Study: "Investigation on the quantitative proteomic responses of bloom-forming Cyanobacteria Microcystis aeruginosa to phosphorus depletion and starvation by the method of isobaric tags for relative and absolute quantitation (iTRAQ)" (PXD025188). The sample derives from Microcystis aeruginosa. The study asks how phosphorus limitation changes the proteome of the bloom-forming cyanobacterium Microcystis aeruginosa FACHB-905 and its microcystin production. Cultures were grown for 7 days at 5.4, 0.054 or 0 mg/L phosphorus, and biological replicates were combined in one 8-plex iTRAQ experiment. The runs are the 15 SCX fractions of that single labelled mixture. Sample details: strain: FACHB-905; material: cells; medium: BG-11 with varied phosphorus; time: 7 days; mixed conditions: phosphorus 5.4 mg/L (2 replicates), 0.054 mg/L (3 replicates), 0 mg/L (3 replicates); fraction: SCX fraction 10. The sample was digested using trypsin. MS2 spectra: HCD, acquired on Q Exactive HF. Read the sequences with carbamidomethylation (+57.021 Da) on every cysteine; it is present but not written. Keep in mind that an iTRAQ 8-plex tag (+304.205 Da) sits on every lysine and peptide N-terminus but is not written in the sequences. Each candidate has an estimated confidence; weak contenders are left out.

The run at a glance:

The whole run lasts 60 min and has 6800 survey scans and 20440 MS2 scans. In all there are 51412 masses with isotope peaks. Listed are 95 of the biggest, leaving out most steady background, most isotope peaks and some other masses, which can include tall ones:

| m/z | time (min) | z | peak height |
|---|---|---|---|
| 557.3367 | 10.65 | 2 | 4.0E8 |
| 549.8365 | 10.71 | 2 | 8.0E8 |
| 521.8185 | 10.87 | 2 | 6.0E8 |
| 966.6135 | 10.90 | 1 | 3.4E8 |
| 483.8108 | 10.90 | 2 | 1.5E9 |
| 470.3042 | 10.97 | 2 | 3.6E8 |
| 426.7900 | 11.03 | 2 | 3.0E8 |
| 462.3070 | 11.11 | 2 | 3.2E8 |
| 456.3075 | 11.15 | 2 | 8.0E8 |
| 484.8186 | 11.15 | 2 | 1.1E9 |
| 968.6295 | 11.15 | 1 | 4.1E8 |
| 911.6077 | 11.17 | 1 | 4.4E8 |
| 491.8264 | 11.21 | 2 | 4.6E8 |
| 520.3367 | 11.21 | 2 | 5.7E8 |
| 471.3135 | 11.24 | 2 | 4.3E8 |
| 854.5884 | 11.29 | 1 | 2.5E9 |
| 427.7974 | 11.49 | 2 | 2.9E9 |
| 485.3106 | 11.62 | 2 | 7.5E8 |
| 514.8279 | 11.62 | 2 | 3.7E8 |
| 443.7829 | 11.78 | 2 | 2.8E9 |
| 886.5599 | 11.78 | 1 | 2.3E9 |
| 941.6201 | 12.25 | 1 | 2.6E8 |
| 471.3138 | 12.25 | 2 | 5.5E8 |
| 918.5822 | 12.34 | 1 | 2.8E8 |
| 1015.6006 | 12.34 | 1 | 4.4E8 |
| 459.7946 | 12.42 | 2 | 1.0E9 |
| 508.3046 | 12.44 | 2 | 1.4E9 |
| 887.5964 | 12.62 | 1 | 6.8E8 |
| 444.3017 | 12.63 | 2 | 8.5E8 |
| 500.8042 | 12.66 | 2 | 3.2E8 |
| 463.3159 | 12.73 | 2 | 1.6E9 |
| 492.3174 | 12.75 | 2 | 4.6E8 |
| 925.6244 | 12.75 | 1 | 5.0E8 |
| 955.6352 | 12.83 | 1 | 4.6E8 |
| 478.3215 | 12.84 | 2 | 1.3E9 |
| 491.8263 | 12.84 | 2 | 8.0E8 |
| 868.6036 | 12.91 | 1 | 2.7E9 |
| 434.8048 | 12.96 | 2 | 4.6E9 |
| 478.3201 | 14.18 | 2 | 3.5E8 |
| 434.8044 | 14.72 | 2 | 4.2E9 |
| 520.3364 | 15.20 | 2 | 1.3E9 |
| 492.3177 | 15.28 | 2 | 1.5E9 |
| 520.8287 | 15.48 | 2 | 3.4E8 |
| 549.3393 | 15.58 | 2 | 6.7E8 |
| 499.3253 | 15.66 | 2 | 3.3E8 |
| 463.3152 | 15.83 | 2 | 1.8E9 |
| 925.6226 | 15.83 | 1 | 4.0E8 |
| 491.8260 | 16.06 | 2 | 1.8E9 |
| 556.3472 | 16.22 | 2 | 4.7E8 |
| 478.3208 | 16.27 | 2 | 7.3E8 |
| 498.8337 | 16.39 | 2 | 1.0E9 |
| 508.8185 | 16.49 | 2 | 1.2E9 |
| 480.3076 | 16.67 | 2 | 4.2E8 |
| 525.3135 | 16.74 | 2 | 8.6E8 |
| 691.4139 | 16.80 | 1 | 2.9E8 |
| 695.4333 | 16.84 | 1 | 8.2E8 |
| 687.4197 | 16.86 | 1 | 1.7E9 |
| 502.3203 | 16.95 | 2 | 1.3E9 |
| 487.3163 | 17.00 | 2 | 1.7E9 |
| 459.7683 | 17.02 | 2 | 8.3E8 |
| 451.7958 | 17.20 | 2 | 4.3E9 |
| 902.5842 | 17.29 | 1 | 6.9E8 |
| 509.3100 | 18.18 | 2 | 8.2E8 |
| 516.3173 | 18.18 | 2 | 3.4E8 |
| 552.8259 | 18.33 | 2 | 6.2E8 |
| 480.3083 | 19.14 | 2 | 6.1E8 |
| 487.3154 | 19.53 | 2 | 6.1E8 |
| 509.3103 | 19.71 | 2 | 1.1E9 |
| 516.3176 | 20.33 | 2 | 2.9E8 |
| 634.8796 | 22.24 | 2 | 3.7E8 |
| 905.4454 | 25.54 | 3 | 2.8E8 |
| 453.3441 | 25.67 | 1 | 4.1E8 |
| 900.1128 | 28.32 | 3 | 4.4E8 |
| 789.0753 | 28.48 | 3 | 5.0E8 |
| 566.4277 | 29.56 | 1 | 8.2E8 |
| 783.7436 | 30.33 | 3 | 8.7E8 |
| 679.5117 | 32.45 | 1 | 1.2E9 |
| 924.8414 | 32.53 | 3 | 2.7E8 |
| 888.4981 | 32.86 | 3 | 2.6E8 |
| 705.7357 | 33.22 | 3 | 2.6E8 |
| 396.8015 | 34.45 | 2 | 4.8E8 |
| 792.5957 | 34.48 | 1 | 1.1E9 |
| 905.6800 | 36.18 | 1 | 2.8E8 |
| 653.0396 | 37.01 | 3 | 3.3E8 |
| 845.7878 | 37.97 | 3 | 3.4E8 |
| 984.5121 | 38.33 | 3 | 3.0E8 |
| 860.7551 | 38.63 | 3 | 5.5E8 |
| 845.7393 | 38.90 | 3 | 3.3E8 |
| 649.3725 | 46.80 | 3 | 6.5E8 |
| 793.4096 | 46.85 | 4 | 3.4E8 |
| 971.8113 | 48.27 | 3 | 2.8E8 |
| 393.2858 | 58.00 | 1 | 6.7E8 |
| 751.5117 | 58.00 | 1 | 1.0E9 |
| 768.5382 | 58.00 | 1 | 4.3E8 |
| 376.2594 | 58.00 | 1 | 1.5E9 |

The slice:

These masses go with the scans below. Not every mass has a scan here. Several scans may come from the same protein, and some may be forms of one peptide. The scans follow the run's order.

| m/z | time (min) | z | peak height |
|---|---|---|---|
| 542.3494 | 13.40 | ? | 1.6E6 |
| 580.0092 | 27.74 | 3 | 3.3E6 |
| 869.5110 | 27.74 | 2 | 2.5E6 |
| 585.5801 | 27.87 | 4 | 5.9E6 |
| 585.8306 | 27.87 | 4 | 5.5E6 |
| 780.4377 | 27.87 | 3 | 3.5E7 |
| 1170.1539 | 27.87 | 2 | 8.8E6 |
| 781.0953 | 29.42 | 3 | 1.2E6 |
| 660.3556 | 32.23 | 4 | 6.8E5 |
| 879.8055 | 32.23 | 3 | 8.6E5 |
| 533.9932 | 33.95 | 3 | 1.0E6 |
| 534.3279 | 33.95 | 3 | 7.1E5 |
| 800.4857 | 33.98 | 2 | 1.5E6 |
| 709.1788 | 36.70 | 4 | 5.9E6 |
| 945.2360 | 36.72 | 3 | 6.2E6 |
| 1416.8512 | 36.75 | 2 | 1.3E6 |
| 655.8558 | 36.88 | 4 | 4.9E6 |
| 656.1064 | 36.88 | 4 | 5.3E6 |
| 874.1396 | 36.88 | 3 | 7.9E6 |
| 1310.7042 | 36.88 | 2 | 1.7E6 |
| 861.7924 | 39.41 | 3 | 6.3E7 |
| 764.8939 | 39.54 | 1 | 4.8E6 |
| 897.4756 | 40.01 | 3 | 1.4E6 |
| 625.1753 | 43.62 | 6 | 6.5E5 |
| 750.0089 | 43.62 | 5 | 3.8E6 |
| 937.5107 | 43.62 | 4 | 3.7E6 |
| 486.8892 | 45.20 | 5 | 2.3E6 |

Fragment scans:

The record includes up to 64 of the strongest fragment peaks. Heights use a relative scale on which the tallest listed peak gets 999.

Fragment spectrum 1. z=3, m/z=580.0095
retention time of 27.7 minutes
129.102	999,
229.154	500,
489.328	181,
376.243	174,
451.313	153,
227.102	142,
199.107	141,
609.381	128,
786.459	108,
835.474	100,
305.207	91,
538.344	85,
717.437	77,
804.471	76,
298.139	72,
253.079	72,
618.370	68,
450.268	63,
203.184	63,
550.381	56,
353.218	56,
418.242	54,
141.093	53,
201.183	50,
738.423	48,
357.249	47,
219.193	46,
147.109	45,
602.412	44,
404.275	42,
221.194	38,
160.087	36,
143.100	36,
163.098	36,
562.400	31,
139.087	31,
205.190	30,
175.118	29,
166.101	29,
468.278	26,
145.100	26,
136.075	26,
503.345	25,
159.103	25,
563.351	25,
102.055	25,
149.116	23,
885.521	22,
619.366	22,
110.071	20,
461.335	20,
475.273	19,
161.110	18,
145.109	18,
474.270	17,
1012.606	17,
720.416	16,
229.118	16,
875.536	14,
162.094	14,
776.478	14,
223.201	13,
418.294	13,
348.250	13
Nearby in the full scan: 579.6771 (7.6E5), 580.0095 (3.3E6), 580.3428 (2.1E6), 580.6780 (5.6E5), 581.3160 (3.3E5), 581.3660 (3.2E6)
Ions assigned: y1+ at 451.313, y2+ at 538.344, y3+ at 609.381, y4+ at 738.423, y5+ at 835.474, y5++ at 418.242, b1+ at 376.243, b2+ at 489.328, b3+ at 602.412, b4+ at 717.437, b5+ at 804.471, y4-H2O+ at 720.416, b5-H2O+ at 786.459, b6-H2O+ at 885.521, a1+ at 348.250, a2+ at 461.335, a5+ at 776.478, internal PEA at 298.139, immonium E at 102.055, intact tag at 305.207
Ranked matches:
  AILDSVPEASK	0.99
Protein: peptidylprolyl isomerase (MAE_13090, B0JTU3)

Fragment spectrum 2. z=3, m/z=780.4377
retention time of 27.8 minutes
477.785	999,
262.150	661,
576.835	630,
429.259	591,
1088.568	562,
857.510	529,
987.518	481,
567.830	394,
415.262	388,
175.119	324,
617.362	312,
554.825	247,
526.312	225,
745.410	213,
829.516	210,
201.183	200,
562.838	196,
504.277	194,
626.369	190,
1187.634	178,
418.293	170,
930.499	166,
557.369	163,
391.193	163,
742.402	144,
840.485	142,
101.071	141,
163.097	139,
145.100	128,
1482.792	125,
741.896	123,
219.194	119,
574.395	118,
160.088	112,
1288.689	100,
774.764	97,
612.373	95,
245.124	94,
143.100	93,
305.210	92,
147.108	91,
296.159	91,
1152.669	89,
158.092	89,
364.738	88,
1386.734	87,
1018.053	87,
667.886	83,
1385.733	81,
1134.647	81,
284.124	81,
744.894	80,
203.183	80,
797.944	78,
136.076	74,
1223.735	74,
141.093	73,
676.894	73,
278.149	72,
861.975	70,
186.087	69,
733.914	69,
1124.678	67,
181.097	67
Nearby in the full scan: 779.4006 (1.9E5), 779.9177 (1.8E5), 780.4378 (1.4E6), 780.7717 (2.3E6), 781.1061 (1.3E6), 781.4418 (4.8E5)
Ions assigned: y1+ at 175.119, y2+ at 262.150, y3+ at 391.193, y4+ at 504.277, y5+ at 617.362, y6+ at 745.410, y8+ at 930.499, y9+ at 987.518, y10+ at 1088.568, y11+ at 1187.634, y12+ at 1288.689, y13+ at 1385.733, y14+ at 1482.792, y14++ at 741.896, b1+ at 418.293, b2+ at 574.395, b4++ at 364.738, b5+ at 857.510, b5++ at 429.259, b6++ at 477.785, b7++ at 526.312, b8+ at 1152.669, b8++ at 576.835, b9++ at 626.369, b10++ at 676.894, b12++ at 733.914, b13++ at 797.944, b14++ at 861.975, y1-NH3+ at 158.092, y2-NH3+ at 245.124, b2-NH3+ at 557.369, b5-NH3+ at 840.485, b8-H2O+ at 1134.647, b8-H2O++ at 567.830, b10-H2O++ at 667.886, a5+ at 829.516, precursor-NH3+++ at 774.764, internal GQ at 186.087, internal PPT-H2O at 278.149, internal PGE at 284.124, internal PPT at 296.159, immonium Q at 101.071, intact tag at 305.210, y14++ iso1 at 742.402, y13+ iso1 at 1386.734
Ranked matches:
  LRPGEPPTVTGGQQLLESR	0.99
Protein: DNA-directed RNA polymerase subunit beta (rpoB, B0JGK6)

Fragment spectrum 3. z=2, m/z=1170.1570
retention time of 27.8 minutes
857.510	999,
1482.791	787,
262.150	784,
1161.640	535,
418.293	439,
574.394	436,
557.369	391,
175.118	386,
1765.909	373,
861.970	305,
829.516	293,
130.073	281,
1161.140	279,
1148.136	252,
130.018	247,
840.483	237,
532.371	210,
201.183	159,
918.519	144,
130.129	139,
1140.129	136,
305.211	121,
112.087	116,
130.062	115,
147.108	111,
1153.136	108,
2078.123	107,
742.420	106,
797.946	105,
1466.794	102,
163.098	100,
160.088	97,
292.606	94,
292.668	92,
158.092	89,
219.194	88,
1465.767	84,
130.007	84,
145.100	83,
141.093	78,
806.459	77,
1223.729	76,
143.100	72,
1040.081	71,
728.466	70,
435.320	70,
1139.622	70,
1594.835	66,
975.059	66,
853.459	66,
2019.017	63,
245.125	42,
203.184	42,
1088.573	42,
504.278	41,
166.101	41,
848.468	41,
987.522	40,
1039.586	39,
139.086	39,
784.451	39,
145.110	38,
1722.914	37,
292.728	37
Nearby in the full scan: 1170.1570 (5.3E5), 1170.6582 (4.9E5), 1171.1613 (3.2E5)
Same neutral mass as scan 2, in a different charge state and at about the same time. Recurring here: scan 2's b13++, b14++, y1+, y2+, y4+, y9+, y10+ and y14+.
Ions assigned: y1+ at 175.118, y2+ at 262.150, y4+ at 504.278, y9+ at 987.522, y10+ at 1088.573, y14+ at 1482.791, y17+ at 1765.909, b1+ at 418.293, b2+ at 574.394, b4+ at 728.466, b5+ at 857.510, b13++ at 797.946, b14+ at 1722.914, b14++ at 861.970, b15++ at 918.519, b16++ at 975.059, b17+ at 2078.123, b17++ at 1039.586, y1-NH3+ at 158.092, y2-NH3+ at 245.125, y14-NH3+ at 1465.767, y15-NH3+ at 1594.835, b2-NH3+ at 557.369, b5-NH3+ at 840.483, b14-NH3++ at 853.459, a5+ at 829.516, precursor-H2O++ at 1161.140, precursor-NH3++ at 1161.640, immonium R-NH3 at 112.087, intact tag at 305.211, b17++ iso1 at 1040.081
Ranked matches:
  LRPGEPPTVTGGQQLLESR	0.99
Protein: DNA-directed RNA polymerase subunit beta (rpoB, B0JGK6)

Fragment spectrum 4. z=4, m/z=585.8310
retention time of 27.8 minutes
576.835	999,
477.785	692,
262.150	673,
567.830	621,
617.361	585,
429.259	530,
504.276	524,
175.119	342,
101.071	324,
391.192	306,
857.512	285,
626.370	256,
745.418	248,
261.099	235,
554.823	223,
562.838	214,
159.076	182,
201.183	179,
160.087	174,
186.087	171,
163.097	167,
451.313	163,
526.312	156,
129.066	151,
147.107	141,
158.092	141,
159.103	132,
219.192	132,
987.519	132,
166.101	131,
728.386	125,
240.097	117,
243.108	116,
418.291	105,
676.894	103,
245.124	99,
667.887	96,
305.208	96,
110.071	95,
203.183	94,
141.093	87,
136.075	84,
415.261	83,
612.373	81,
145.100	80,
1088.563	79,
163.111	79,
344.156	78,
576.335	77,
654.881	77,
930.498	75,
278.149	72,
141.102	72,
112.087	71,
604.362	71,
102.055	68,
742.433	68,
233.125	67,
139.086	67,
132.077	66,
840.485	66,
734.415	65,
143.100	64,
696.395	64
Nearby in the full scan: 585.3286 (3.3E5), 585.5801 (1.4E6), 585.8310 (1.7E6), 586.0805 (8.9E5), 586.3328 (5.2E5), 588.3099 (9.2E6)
Ions assigned: y1+ at 175.119, y2+ at 262.150, y3+ at 391.192, y4+ at 504.276, y5+ at 617.361, y6+ at 745.418, y8+ at 930.498, y9+ at 987.519, y10+ at 1088.563, b1+ at 418.291, b5+ at 857.512, b5++ at 429.259, b6++ at 477.785, b7++ at 526.312, b8++ at 576.835, b9++ at 626.370, b10++ at 676.894, y1-NH3+ at 158.092, y2-NH3+ at 245.124, y6-NH3+ at 728.386, b5-NH3+ at 840.485, b8-H2O++ at 567.830, b10-H2O++ at 667.887, b11-H2O++ at 696.395, internal TG at 159.076, internal GQ at 186.087, internal GGQ at 243.108, internal TGGQ at 344.156, immonium Q at 101.071, immonium E at 102.055, immonium R-NH3 at 112.087
Ranked matches:
  LRPGEPPTVTGGQQLLESR via the M+1 peak	0.99
Protein: DNA-directed RNA polymerase subunit beta (rpoB, B0JGK6)

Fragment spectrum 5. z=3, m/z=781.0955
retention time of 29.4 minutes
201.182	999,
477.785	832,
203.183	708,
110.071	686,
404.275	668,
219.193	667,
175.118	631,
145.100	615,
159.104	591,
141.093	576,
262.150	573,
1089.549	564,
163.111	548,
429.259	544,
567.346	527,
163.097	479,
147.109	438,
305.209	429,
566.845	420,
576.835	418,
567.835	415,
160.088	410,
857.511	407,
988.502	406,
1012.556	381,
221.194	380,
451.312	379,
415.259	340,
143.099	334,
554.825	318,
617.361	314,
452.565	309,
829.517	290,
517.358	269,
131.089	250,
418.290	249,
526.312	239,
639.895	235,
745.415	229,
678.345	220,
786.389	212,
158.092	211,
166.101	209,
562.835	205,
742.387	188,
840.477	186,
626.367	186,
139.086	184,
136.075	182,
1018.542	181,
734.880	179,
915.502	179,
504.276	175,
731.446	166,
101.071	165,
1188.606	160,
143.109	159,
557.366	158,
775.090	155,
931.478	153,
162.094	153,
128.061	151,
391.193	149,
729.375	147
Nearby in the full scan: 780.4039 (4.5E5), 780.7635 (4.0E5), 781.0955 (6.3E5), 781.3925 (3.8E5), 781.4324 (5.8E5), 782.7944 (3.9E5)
Ions assigned: y1+ at 175.118, y2+ at 262.150, y3+ at 391.193, y4+ at 504.276, y5+ at 617.361, y6+ at 745.415, y8+ at 931.478, y9+ at 988.502, y10+ at 1089.549, y11+ at 1188.606, y14++ at 742.387, b1+ at 418.290, b5+ at 857.511, b5++ at 429.259, b6++ at 477.785, b7++ at 526.312, b8++ at 576.835, b9++ at 626.367, y1-NH3+ at 158.092, b2-NH3+ at 557.366, b5-NH3+ at 840.477, b8-H2O++ at 567.835, a5+ at 829.517, precursor-NH3+++ at 775.090, immonium Q at 101.071, intact tag at 305.209
Ranked matches:
  LRPGEPPTVTGGQ(deam)QLLESR via the M+1 peak	0.70
  LRPGEPPTVTGGQQ(deam)LLESR via the M+1 peak	0.20
Protein: DNA-directed RNA polymerase subunit beta (rpoB, B0JGK6)

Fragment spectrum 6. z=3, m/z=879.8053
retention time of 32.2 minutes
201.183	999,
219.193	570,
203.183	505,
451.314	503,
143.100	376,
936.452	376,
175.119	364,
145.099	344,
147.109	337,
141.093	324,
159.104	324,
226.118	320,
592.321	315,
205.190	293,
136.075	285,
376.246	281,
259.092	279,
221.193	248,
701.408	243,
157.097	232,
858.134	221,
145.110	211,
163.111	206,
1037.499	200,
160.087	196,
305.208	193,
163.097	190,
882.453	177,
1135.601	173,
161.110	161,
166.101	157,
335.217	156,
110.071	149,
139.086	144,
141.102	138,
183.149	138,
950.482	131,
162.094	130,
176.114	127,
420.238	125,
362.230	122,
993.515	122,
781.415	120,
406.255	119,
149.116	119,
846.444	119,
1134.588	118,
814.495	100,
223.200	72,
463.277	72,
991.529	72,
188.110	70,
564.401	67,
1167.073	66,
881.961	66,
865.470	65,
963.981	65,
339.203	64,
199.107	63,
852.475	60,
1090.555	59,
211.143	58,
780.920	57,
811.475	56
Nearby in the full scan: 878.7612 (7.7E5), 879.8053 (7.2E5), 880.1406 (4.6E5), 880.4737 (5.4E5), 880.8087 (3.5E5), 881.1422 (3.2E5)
Ions assigned: y1+ at 451.314, y2+ at 564.401, b1+ at 406.255, b2+ at 463.277, b3+ at 592.321, b12++ at 780.920, b13++ at 846.444, b14++ at 881.961, b7-NH3+ at 1090.555, precursor-CH4SO+++ at 858.134, immonium Y at 136.075, b12++ iso1 at 781.415
Ranked matches:
  TGEPFDRPVTVGMAYM(ox)LK via the M+1 peak	0.80
Protein: DNA-directed RNA polymerase subunit beta (rpoB, B0JGK6), if the peptide is right

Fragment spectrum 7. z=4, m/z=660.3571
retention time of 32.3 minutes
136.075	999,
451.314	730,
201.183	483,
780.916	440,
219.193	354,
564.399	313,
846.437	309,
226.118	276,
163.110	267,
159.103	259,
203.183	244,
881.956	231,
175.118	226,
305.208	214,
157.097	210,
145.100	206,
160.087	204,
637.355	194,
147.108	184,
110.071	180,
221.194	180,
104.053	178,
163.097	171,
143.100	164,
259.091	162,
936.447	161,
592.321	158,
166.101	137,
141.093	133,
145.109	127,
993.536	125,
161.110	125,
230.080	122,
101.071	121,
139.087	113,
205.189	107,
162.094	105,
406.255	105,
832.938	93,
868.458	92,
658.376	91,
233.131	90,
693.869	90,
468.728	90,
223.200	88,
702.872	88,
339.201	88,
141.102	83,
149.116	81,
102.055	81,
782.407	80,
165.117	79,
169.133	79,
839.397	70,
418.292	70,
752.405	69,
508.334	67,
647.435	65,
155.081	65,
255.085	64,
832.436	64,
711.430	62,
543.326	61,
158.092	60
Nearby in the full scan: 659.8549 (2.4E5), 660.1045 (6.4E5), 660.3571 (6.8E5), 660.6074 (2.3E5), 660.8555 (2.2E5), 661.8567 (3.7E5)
Ions assigned: y1+ at 451.314, y2+ at 564.399, y3+ at 711.430, b1+ at 406.255, b3+ at 592.321, b10++ at 702.872, b11++ at 752.405, b12++ at 780.916, b13++ at 846.437, b14++ at 881.956, y3-CH4SO+ at 647.435, b10-H2O++ at 693.869, immonium E at 102.055, immonium M at 104.053, immonium Y at 136.075
Ranked matches:
  TGEPFDRPVTVGMAYM(ox)LK via the M+2 peak	0.99
Protein: DNA-directed RNA polymerase subunit beta (rpoB, B0JGK6)

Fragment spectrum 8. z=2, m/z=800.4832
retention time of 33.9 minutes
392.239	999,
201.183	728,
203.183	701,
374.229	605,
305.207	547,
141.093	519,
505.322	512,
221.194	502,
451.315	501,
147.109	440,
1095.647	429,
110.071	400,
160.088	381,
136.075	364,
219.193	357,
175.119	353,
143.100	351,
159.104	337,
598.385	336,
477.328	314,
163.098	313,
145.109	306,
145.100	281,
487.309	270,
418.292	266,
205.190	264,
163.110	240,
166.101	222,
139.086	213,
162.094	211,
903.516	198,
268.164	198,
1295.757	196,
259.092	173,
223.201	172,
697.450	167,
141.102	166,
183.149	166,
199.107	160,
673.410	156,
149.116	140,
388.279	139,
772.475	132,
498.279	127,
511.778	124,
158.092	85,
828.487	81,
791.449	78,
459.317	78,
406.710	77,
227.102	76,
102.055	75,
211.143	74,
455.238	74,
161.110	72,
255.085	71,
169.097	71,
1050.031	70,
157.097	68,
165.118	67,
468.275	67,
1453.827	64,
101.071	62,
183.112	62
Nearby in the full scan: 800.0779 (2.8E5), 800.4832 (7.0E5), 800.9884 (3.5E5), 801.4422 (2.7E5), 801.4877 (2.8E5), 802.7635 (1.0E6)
Ions assigned: y1+ at 451.315, y2+ at 598.385, y3+ at 697.450, y4+ at 828.487, y7+ at 1095.647, b1+ at 392.239, b2+ at 505.322, b4+ at 673.410, b5+ at 772.475, b6+ at 903.516, b2-H2O+ at 487.309, a2+ at 477.328, internal PAV at 268.164, intact tag at 305.207
Ranked matches:
  SIPAVMVFK	0.99
Protein: Thioredoxin (trxA, B0JUH7)

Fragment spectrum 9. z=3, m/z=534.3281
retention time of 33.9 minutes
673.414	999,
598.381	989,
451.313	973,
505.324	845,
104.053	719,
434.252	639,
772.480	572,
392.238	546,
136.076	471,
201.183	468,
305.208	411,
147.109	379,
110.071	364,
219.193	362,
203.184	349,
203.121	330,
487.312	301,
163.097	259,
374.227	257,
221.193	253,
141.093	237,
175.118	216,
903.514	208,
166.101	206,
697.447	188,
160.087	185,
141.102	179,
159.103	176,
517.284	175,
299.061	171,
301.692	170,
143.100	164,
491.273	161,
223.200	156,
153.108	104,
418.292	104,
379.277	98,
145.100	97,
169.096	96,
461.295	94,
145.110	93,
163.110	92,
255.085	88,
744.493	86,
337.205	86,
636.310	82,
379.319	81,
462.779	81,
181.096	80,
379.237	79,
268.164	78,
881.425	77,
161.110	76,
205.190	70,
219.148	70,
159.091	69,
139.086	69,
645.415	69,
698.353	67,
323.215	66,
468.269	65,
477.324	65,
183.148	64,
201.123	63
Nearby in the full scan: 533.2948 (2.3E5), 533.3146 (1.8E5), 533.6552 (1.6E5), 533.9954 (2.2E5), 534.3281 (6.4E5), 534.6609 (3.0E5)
Ions assigned: y1+ at 451.313, y2+ at 598.381, y3+ at 697.447, b1+ at 392.238, b2+ at 505.324, b4+ at 673.414, b5+ at 772.480, b6+ at 903.514, b2-H2O+ at 487.312, a2+ at 477.324, a4+ at 645.415, internal PA-CO at 141.102, internal PA at 169.096, internal PAV at 268.164, immonium M at 104.053, intact tag at 305.208
Ranked matches:
  SIPAVMVFK via the M+1 peak	0.99
Protein: Thioredoxin (trxA, B0JUH7)

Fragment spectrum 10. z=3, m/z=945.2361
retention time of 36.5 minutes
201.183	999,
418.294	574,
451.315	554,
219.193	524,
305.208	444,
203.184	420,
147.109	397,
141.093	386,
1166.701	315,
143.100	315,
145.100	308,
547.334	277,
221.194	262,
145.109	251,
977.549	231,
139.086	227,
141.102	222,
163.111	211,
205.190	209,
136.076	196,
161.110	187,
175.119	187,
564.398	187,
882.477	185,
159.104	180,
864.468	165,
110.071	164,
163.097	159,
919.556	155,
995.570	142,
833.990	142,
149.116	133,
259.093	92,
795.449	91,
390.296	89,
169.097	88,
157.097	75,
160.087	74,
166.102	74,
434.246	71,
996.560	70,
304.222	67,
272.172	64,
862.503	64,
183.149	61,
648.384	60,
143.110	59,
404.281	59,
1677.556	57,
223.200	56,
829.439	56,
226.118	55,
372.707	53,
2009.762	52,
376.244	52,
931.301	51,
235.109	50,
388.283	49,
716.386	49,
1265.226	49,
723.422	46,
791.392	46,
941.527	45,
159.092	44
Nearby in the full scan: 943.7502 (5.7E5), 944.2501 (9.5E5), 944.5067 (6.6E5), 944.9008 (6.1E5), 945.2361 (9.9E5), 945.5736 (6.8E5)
Ions assigned: y1+ at 451.315, y2+ at 564.398, y7+ at 1166.701, y11++ at 919.556, b1+ at 418.294, b2+ at 547.334, b3+ at 648.384, b4+ at 795.449, b5+ at 882.477, b6+ at 995.570, b10++ at 833.990, b5-H2O+ at 864.468, b6-H2O+ at 977.549, a1+ at 390.296, immonium Y at 136.076
Ranked matches:
  IETFSLPAAKPITYQLK via the M+1 peak	0.99
Protein: Branched-chain-amino-acid aminotransferase (ilvE, B0JQ09)

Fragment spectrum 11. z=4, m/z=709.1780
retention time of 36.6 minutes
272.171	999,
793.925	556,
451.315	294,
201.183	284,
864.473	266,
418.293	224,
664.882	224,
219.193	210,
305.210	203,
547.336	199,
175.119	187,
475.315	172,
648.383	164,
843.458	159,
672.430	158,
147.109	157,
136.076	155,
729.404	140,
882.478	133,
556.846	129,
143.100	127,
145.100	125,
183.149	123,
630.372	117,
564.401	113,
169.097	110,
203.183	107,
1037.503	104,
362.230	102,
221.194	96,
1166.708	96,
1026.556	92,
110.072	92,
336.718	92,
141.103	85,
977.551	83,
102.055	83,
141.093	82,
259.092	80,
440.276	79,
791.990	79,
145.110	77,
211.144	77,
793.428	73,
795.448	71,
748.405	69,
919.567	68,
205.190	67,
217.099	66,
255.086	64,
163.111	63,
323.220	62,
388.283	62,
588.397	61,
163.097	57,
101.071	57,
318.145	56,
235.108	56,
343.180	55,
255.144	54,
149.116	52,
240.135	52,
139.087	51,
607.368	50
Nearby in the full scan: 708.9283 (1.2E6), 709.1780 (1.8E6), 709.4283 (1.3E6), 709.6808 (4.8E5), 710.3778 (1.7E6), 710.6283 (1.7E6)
Ions assigned: y1+ at 451.315, y2+ at 564.401, y7+ at 1166.708, y11++ at 919.567, b1+ at 418.293, b2+ at 547.336, b3+ at 648.383, b4+ at 795.448, b5+ at 882.478, b3-H2O+ at 630.372, b5-H2O+ at 864.473, b6-H2O+ at 977.551, internal PAA at 240.135, internal PAAK at 672.430, immonium Q at 101.071, immonium E at 102.055, immonium Y at 136.076, intact tag at 305.210
Ranked matches:
  IETFSLPAAKPITYQLK via the M+1 peak	0.99
Protein: Branched-chain-amino-acid aminotransferase (ilvE, B0JQ09)

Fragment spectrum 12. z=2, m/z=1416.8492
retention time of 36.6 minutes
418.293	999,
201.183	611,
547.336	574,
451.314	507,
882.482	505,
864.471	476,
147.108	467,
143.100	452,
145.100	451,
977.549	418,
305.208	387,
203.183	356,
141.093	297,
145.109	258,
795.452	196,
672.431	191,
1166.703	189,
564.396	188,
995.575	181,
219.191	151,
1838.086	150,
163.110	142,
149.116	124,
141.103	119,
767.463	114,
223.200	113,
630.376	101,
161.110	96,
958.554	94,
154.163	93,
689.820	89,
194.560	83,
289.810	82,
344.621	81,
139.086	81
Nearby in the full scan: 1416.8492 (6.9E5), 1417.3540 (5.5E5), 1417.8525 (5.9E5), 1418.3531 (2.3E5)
Ions assigned: y1+ at 451.314, y2+ at 564.396, y7+ at 1166.703, b1+ at 418.293, b2+ at 547.336, b4+ at 795.452, b5+ at 882.482, b6+ at 995.575, b3-H2O+ at 630.376, b5-H2O+ at 864.471, b6-H2O+ at 977.549, internal PAAK at 672.431
Ranked matches:
  IETFSLPAAKPITYQLK	0.99
Protein: Branched-chain-amino-acid aminotransferase (ilvE, B0JQ09)

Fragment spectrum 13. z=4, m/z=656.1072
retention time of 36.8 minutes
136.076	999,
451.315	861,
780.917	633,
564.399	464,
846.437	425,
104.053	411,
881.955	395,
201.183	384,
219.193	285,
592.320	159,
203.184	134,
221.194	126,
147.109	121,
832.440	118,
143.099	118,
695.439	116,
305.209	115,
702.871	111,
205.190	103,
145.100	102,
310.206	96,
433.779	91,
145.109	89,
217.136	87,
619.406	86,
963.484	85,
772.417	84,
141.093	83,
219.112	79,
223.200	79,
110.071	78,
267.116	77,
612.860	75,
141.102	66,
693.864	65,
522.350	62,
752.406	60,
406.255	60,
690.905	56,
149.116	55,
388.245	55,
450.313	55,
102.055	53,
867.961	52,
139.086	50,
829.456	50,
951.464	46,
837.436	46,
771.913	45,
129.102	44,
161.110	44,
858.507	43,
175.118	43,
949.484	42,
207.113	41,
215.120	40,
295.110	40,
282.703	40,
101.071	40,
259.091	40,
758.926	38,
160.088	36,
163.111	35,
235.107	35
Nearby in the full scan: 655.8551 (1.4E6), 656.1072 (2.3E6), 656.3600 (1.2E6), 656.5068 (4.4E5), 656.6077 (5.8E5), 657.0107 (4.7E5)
Ions assigned: y1+ at 451.315, y2+ at 564.399, y2++ at 282.703, y3+ at 695.439, y4+ at 858.507, b1+ at 406.255, b3+ at 592.320, b6+ at 951.464, b10++ at 702.871, b11++ at 752.406, b12++ at 780.917, b13++ at 846.437, b14++ at 881.955, b15++ at 963.484, b10-H2O++ at 693.864, b12-H2O++ at 771.913, b13-H2O++ at 837.436, internal AY-CO at 207.113, internal AY at 235.107, internal YM-CO at 267.116, internal YM at 295.110, immonium E at 102.055, immonium M at 104.053, immonium Y at 136.076, intact tag at 305.209, b12-H2O++ iso1 at 772.417
Ranked matches:
  TGEPFDRPVTVGMAYMLK via the M+1 peak	0.99
Protein: DNA-directed RNA polymerase subunit beta (rpoB, B0JGK6)

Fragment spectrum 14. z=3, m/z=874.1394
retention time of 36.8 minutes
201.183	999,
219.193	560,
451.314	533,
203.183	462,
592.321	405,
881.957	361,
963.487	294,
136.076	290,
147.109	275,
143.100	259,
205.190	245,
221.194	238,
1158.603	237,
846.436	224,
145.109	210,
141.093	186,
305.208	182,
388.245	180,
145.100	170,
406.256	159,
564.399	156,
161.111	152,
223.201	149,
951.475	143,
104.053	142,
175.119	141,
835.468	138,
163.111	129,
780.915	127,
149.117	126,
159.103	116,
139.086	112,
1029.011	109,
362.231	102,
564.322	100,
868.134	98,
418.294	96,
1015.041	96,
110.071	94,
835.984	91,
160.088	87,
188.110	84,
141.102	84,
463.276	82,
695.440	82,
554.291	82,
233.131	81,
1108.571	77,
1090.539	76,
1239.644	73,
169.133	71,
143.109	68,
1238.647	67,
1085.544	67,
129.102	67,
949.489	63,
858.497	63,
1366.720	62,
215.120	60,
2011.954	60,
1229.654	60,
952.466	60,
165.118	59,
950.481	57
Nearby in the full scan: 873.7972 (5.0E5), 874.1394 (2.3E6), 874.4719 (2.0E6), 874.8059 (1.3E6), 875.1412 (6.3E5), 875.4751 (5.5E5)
Ions assigned: y1+ at 451.314, y2+ at 564.399, y3+ at 695.440, y4+ at 858.497, y12++ at 835.468, y15++ at 1015.041, b1+ at 406.256, b2+ at 463.276, b3+ at 592.321, b6+ at 951.475, b7++ at 554.291, b12++ at 780.915, b13++ at 846.436, b14++ at 881.957, b15++ at 963.487, b16++ at 1029.011, b17++ at 1085.544, b7-NH3+ at 1090.539, a3+ at 564.322, precursor-H2O+++ at 868.134, immonium M at 104.053, immonium Y at 136.076
Ranked matches:
  TGEPFDRPVTVGMAYMLK	0.99
Protein: DNA-directed RNA polymerase subunit beta (rpoB, B0JGK6)

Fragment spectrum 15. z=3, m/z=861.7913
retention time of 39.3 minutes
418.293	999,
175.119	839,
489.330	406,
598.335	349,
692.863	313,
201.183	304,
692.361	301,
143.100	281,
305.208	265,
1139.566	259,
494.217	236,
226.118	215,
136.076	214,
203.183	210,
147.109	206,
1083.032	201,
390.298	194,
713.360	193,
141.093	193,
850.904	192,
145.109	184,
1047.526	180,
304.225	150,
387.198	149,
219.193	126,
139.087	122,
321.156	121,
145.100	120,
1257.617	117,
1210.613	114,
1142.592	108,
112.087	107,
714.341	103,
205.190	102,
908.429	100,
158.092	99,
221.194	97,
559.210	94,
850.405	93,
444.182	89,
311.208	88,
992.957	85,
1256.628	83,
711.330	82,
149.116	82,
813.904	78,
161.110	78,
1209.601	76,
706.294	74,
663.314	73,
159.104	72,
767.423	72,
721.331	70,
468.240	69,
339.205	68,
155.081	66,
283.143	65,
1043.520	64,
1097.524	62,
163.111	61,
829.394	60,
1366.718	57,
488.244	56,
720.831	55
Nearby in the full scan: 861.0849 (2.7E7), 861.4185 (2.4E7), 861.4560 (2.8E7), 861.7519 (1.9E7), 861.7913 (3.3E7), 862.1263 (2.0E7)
Ions assigned: y1+ at 175.119, y3+ at 387.198, y11++ at 692.361, y14++ at 813.904, y19++ at 1047.526, y20++ at 1083.032, b1+ at 418.293, b2+ at 489.330, y1-NH3+ at 158.092, y8-NH3+ at 1097.524, y9-H2O+ at 1209.601, y9-NH3+ at 1210.613, a1+ at 390.298, internal APG at 226.118, internal PGAI at 339.205, immonium R-NH3 at 112.087, immonium Y at 136.076, y11++ iso1 at 692.863
Ranked matches:
  IAPGAIEAGDGVIFYNFRPDR via the M+1 peak	0.85
Protein: 2,3-bisphosphoglycerate-independent phosphoglycerate mutase (gpmI, B0JLN5)

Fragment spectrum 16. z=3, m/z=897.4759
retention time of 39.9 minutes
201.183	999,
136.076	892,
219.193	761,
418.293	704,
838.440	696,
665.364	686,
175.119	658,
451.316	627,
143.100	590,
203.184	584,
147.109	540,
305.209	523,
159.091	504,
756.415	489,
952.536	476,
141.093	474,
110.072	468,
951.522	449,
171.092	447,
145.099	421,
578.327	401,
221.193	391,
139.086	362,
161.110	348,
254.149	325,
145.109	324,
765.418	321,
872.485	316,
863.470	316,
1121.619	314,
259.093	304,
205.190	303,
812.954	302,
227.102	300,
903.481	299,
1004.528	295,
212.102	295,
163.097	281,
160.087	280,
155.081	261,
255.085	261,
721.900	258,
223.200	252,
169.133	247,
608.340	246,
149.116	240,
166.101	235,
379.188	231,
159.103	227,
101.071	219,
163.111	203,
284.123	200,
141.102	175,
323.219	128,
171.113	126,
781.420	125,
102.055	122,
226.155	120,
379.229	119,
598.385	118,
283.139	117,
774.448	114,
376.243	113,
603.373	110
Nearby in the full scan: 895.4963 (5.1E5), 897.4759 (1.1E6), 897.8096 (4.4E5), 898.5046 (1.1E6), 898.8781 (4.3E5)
Ions assigned: y1+ at 175.119, y7+ at 781.420, y8+ at 838.440, y9+ at 951.522, y11+ at 1121.619, b1+ at 418.293, b2+ at 578.327, b4+ at 774.448, b5+ at 903.481, b6+ at 1004.528, y15-H2O++ at 721.900, internal PNA at 283.139, internal PEG at 284.123, immonium E at 102.055, immonium Y at 136.076
Ranked matches:
  ICPVETPEGPNAGLIGSLATYAR	0.90
Protein: DNA-directed RNA polymerase subunit beta (rpoB, B0JGK6)

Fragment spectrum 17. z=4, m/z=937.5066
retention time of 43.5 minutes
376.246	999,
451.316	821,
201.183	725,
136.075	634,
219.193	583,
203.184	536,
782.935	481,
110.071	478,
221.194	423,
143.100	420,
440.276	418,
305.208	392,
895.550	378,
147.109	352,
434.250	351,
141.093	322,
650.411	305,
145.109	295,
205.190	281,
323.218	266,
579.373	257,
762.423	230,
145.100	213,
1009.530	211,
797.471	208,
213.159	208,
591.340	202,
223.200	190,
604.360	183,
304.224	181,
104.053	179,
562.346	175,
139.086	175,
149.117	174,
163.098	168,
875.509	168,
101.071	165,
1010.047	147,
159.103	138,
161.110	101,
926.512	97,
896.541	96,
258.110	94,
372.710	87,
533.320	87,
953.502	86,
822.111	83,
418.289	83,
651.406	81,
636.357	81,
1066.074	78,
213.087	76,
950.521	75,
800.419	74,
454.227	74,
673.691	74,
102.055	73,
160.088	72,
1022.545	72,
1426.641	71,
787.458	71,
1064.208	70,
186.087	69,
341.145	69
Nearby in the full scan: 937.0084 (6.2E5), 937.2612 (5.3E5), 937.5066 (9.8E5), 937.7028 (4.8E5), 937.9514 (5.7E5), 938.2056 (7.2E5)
Ions assigned: y1+ at 451.316, y2+ at 579.373, y3+ at 650.411, y4+ at 797.471, y5+ at 926.512, b1+ at 376.246, b3+ at 636.357, b8++ at 782.935, b12++ at 1009.530, b13++ at 1066.074, y2-NH3+ at 562.346, internal PENL at 454.227, immonium Q at 101.071, immonium E at 102.055, immonium Y at 136.075, intact tag at 305.208
Ranked matches:
  APYYGEFKPENLLFNAN(deam)LQEFAQK via the M+2 peak	0.35
  APYYGEFKPENLLFN(deam)ANLQEFAQK via the M+2 peak	0.25
  APYYGEFKPENLLFNANLQEFAQK via the M+3 peak	0.20
  APYYGEFKPENLLFNANLQ(deam)EFAQK via the M+2 peak	0.05
Protein: Isopropylmalate/homocitrate/citramalate synthase (MAE_31400, B0JLD8)

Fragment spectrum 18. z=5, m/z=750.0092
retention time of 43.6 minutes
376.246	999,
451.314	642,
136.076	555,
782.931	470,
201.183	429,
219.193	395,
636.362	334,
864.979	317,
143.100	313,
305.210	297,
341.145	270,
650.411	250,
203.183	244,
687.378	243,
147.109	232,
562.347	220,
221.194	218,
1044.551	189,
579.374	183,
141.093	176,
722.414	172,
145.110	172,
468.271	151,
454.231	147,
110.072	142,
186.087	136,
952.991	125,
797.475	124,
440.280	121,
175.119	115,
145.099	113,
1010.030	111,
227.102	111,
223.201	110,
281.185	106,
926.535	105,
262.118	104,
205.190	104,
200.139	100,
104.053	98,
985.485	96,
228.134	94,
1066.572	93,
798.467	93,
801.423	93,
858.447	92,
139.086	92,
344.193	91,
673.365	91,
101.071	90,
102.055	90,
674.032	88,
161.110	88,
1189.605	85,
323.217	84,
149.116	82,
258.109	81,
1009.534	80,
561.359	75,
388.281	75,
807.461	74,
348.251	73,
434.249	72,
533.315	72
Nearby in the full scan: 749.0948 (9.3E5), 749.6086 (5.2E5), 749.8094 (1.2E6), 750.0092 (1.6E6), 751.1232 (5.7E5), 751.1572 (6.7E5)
Ions assigned: y1+ at 451.314, y2+ at 579.374, y3+ at 650.411, y4+ at 797.475, y5+ at 926.535, b1+ at 376.246, b3+ at 636.362, b6+ at 985.485, b8++ at 782.931, b11++ at 952.991, b12++ at 1009.534, y2-H2O+ at 561.359, y2-NH3+ at 562.347, a1+ at 348.251, internal PEN at 341.145, immonium Q at 101.071, immonium E at 102.055, immonium Y at 136.076, intact tag at 305.210, b12++ iso1 at 1010.030
Ranked matches:
  APYYGEFKPENLLFNANLQEFAQK via the M+2 peak	0.65
  APYYGEFKPENLLFNAN(deam)LQEFAQK via the M+1 peak	0.10
  APYYGEFKPENLLFN(deam)ANLQEFAQK via the M+1 peak	0.10
  APYYGEFKPEN(deam)LLFNANLQEFAQK via the M+1 peak	0.05
Protein: Isopropylmalate/homocitrate/citramalate synthase (MAE_31400, B0JLD8)

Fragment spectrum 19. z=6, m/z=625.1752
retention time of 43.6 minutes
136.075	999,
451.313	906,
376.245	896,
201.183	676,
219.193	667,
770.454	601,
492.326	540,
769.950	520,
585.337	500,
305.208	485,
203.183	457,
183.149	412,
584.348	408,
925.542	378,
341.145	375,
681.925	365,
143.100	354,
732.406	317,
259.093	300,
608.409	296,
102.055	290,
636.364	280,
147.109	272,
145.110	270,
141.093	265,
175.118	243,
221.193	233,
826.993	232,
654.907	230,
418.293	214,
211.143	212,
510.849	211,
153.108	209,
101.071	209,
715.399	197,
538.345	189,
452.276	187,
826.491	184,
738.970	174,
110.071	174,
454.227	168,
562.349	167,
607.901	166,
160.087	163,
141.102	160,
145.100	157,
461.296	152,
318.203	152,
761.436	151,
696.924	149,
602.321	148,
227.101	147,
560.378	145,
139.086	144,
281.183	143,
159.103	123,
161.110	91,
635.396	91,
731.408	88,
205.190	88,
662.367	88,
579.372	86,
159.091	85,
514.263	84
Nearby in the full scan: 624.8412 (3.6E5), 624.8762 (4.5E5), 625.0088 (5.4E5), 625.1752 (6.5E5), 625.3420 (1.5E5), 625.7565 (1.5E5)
Ions assigned: y1+ at 451.313, y2+ at 579.372, b1+ at 376.245, b3+ at 636.364, y2-NH3+ at 562.349, internal PEN at 341.145, internal PENL at 454.227, immonium Q at 101.071, immonium E at 102.055, immonium Y at 136.075, intact tag at 305.208
Ranked matches:
  APYYGEFKPENLLFNANLQEFAQK via the M+2 peak	0.35
  APYYGEFKPENLLFNAN(deam)LQEFAQK via the M+1 peak	0.05
  APYYGEFKPEN(deam)LLFNANLQEFAQK via the M+1 peak	0.05
  APYYGEFKPENLLFN(deam)ANLQEFAQK via the M+1 peak	0.05
Protein: Isopropylmalate/homocitrate/citramalate synthase (MAE_31400, B0JLD8), if the peptide is right

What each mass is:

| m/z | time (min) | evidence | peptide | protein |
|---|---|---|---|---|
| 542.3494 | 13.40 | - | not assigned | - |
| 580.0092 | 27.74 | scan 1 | AILDSVPEASK | peptidylprolyl isomerase (B0JTU3) |
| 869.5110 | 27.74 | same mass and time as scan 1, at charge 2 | AILDSVPEASK | peptidylprolyl isomerase (B0JTU3) |
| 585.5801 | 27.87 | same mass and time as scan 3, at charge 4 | LRPGEPPTVTGGQQLLESR | rpoB |
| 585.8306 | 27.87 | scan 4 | LRPGEPPTVTGGQQLLESR via the M+1 peak | rpoB |
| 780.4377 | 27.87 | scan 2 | LRPGEPPTVTGGQQLLESR | rpoB |
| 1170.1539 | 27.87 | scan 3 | LRPGEPPTVTGGQQLLESR | rpoB |
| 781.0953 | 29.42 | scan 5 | LRPGEPPTVTGGQ(deam)QLLESR via the M+1 peak (uncertain) | rpoB |
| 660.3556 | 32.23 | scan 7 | TGEPFDRPVTVGMAYM(ox)LK via the M+2 peak | rpoB |
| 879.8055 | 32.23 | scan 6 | TGEPFDRPVTVGMAYM(ox)LK via the M+1 peak (uncertain) | rpoB, if the peptide is right |
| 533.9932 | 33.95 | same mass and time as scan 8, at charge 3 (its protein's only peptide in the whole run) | SIPAVMVFK | trxA (rests on one peptide) |
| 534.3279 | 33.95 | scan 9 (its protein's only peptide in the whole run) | SIPAVMVFK via the M+1 peak | trxA (rests on one peptide) |
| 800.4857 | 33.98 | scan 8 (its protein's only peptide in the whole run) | SIPAVMVFK | trxA (rests on one peptide) |
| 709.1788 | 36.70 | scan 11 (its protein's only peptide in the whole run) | IETFSLPAAKPITYQLK via the M+1 peak | ilvE (rests on one peptide) |
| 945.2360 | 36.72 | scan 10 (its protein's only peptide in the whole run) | IETFSLPAAKPITYQLK via the M+1 peak | ilvE (rests on one peptide) |
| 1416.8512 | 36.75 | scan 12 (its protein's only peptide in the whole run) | IETFSLPAAKPITYQLK | ilvE (rests on one peptide) |
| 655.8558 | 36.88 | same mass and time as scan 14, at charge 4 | TGEPFDRPVTVGMAYMLK | rpoB |
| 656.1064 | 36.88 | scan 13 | TGEPFDRPVTVGMAYMLK via the M+1 peak | rpoB |
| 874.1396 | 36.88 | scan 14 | TGEPFDRPVTVGMAYMLK | rpoB |
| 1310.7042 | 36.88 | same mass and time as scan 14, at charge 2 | TGEPFDRPVTVGMAYMLK | rpoB |
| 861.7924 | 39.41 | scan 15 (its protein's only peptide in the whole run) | IAPGAIEAGDGVIFYNFRPDR via the M+1 peak | gpmI (rests on one peptide) |
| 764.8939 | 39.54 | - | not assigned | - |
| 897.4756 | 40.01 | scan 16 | ICPVETPEGPNAGLIGSLATYAR | rpoB |
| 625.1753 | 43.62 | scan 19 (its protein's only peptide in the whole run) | APYYGEFKPENLLFNANLQEFAQK via the M+2 peak (only a guess) | Isopropylmalate/homocitrate/citramalate synthase (B0JLD8), if the peptide is right (rests on one peptide) |
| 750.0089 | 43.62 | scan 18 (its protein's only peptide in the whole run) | APYYGEFKPENLLFNANLQEFAQK via the M+2 peak (uncertain) | Isopropylmalate/homocitrate/citramalate synthase (B0JLD8) (rests on one peptide) |
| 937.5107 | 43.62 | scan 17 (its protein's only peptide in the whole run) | APYYGEFKPENLLFNAN(deam)LQEFAQK via the M+2 peak (uncertain) | Isopropylmalate/homocitrate/citramalate synthase (B0JLD8) (rests on one peptide) |
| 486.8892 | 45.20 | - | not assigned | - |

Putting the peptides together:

- Scans 2, 3, 4, 5, 7, 13, 14 and 16: 3 peptides of DNA-directed RNA polymerase subunit beta (rpoB, B0JGK6). These scans cover residues 232-250, 420-442 and 942-959 of its 1111 residues. Scan 6 may belong here too.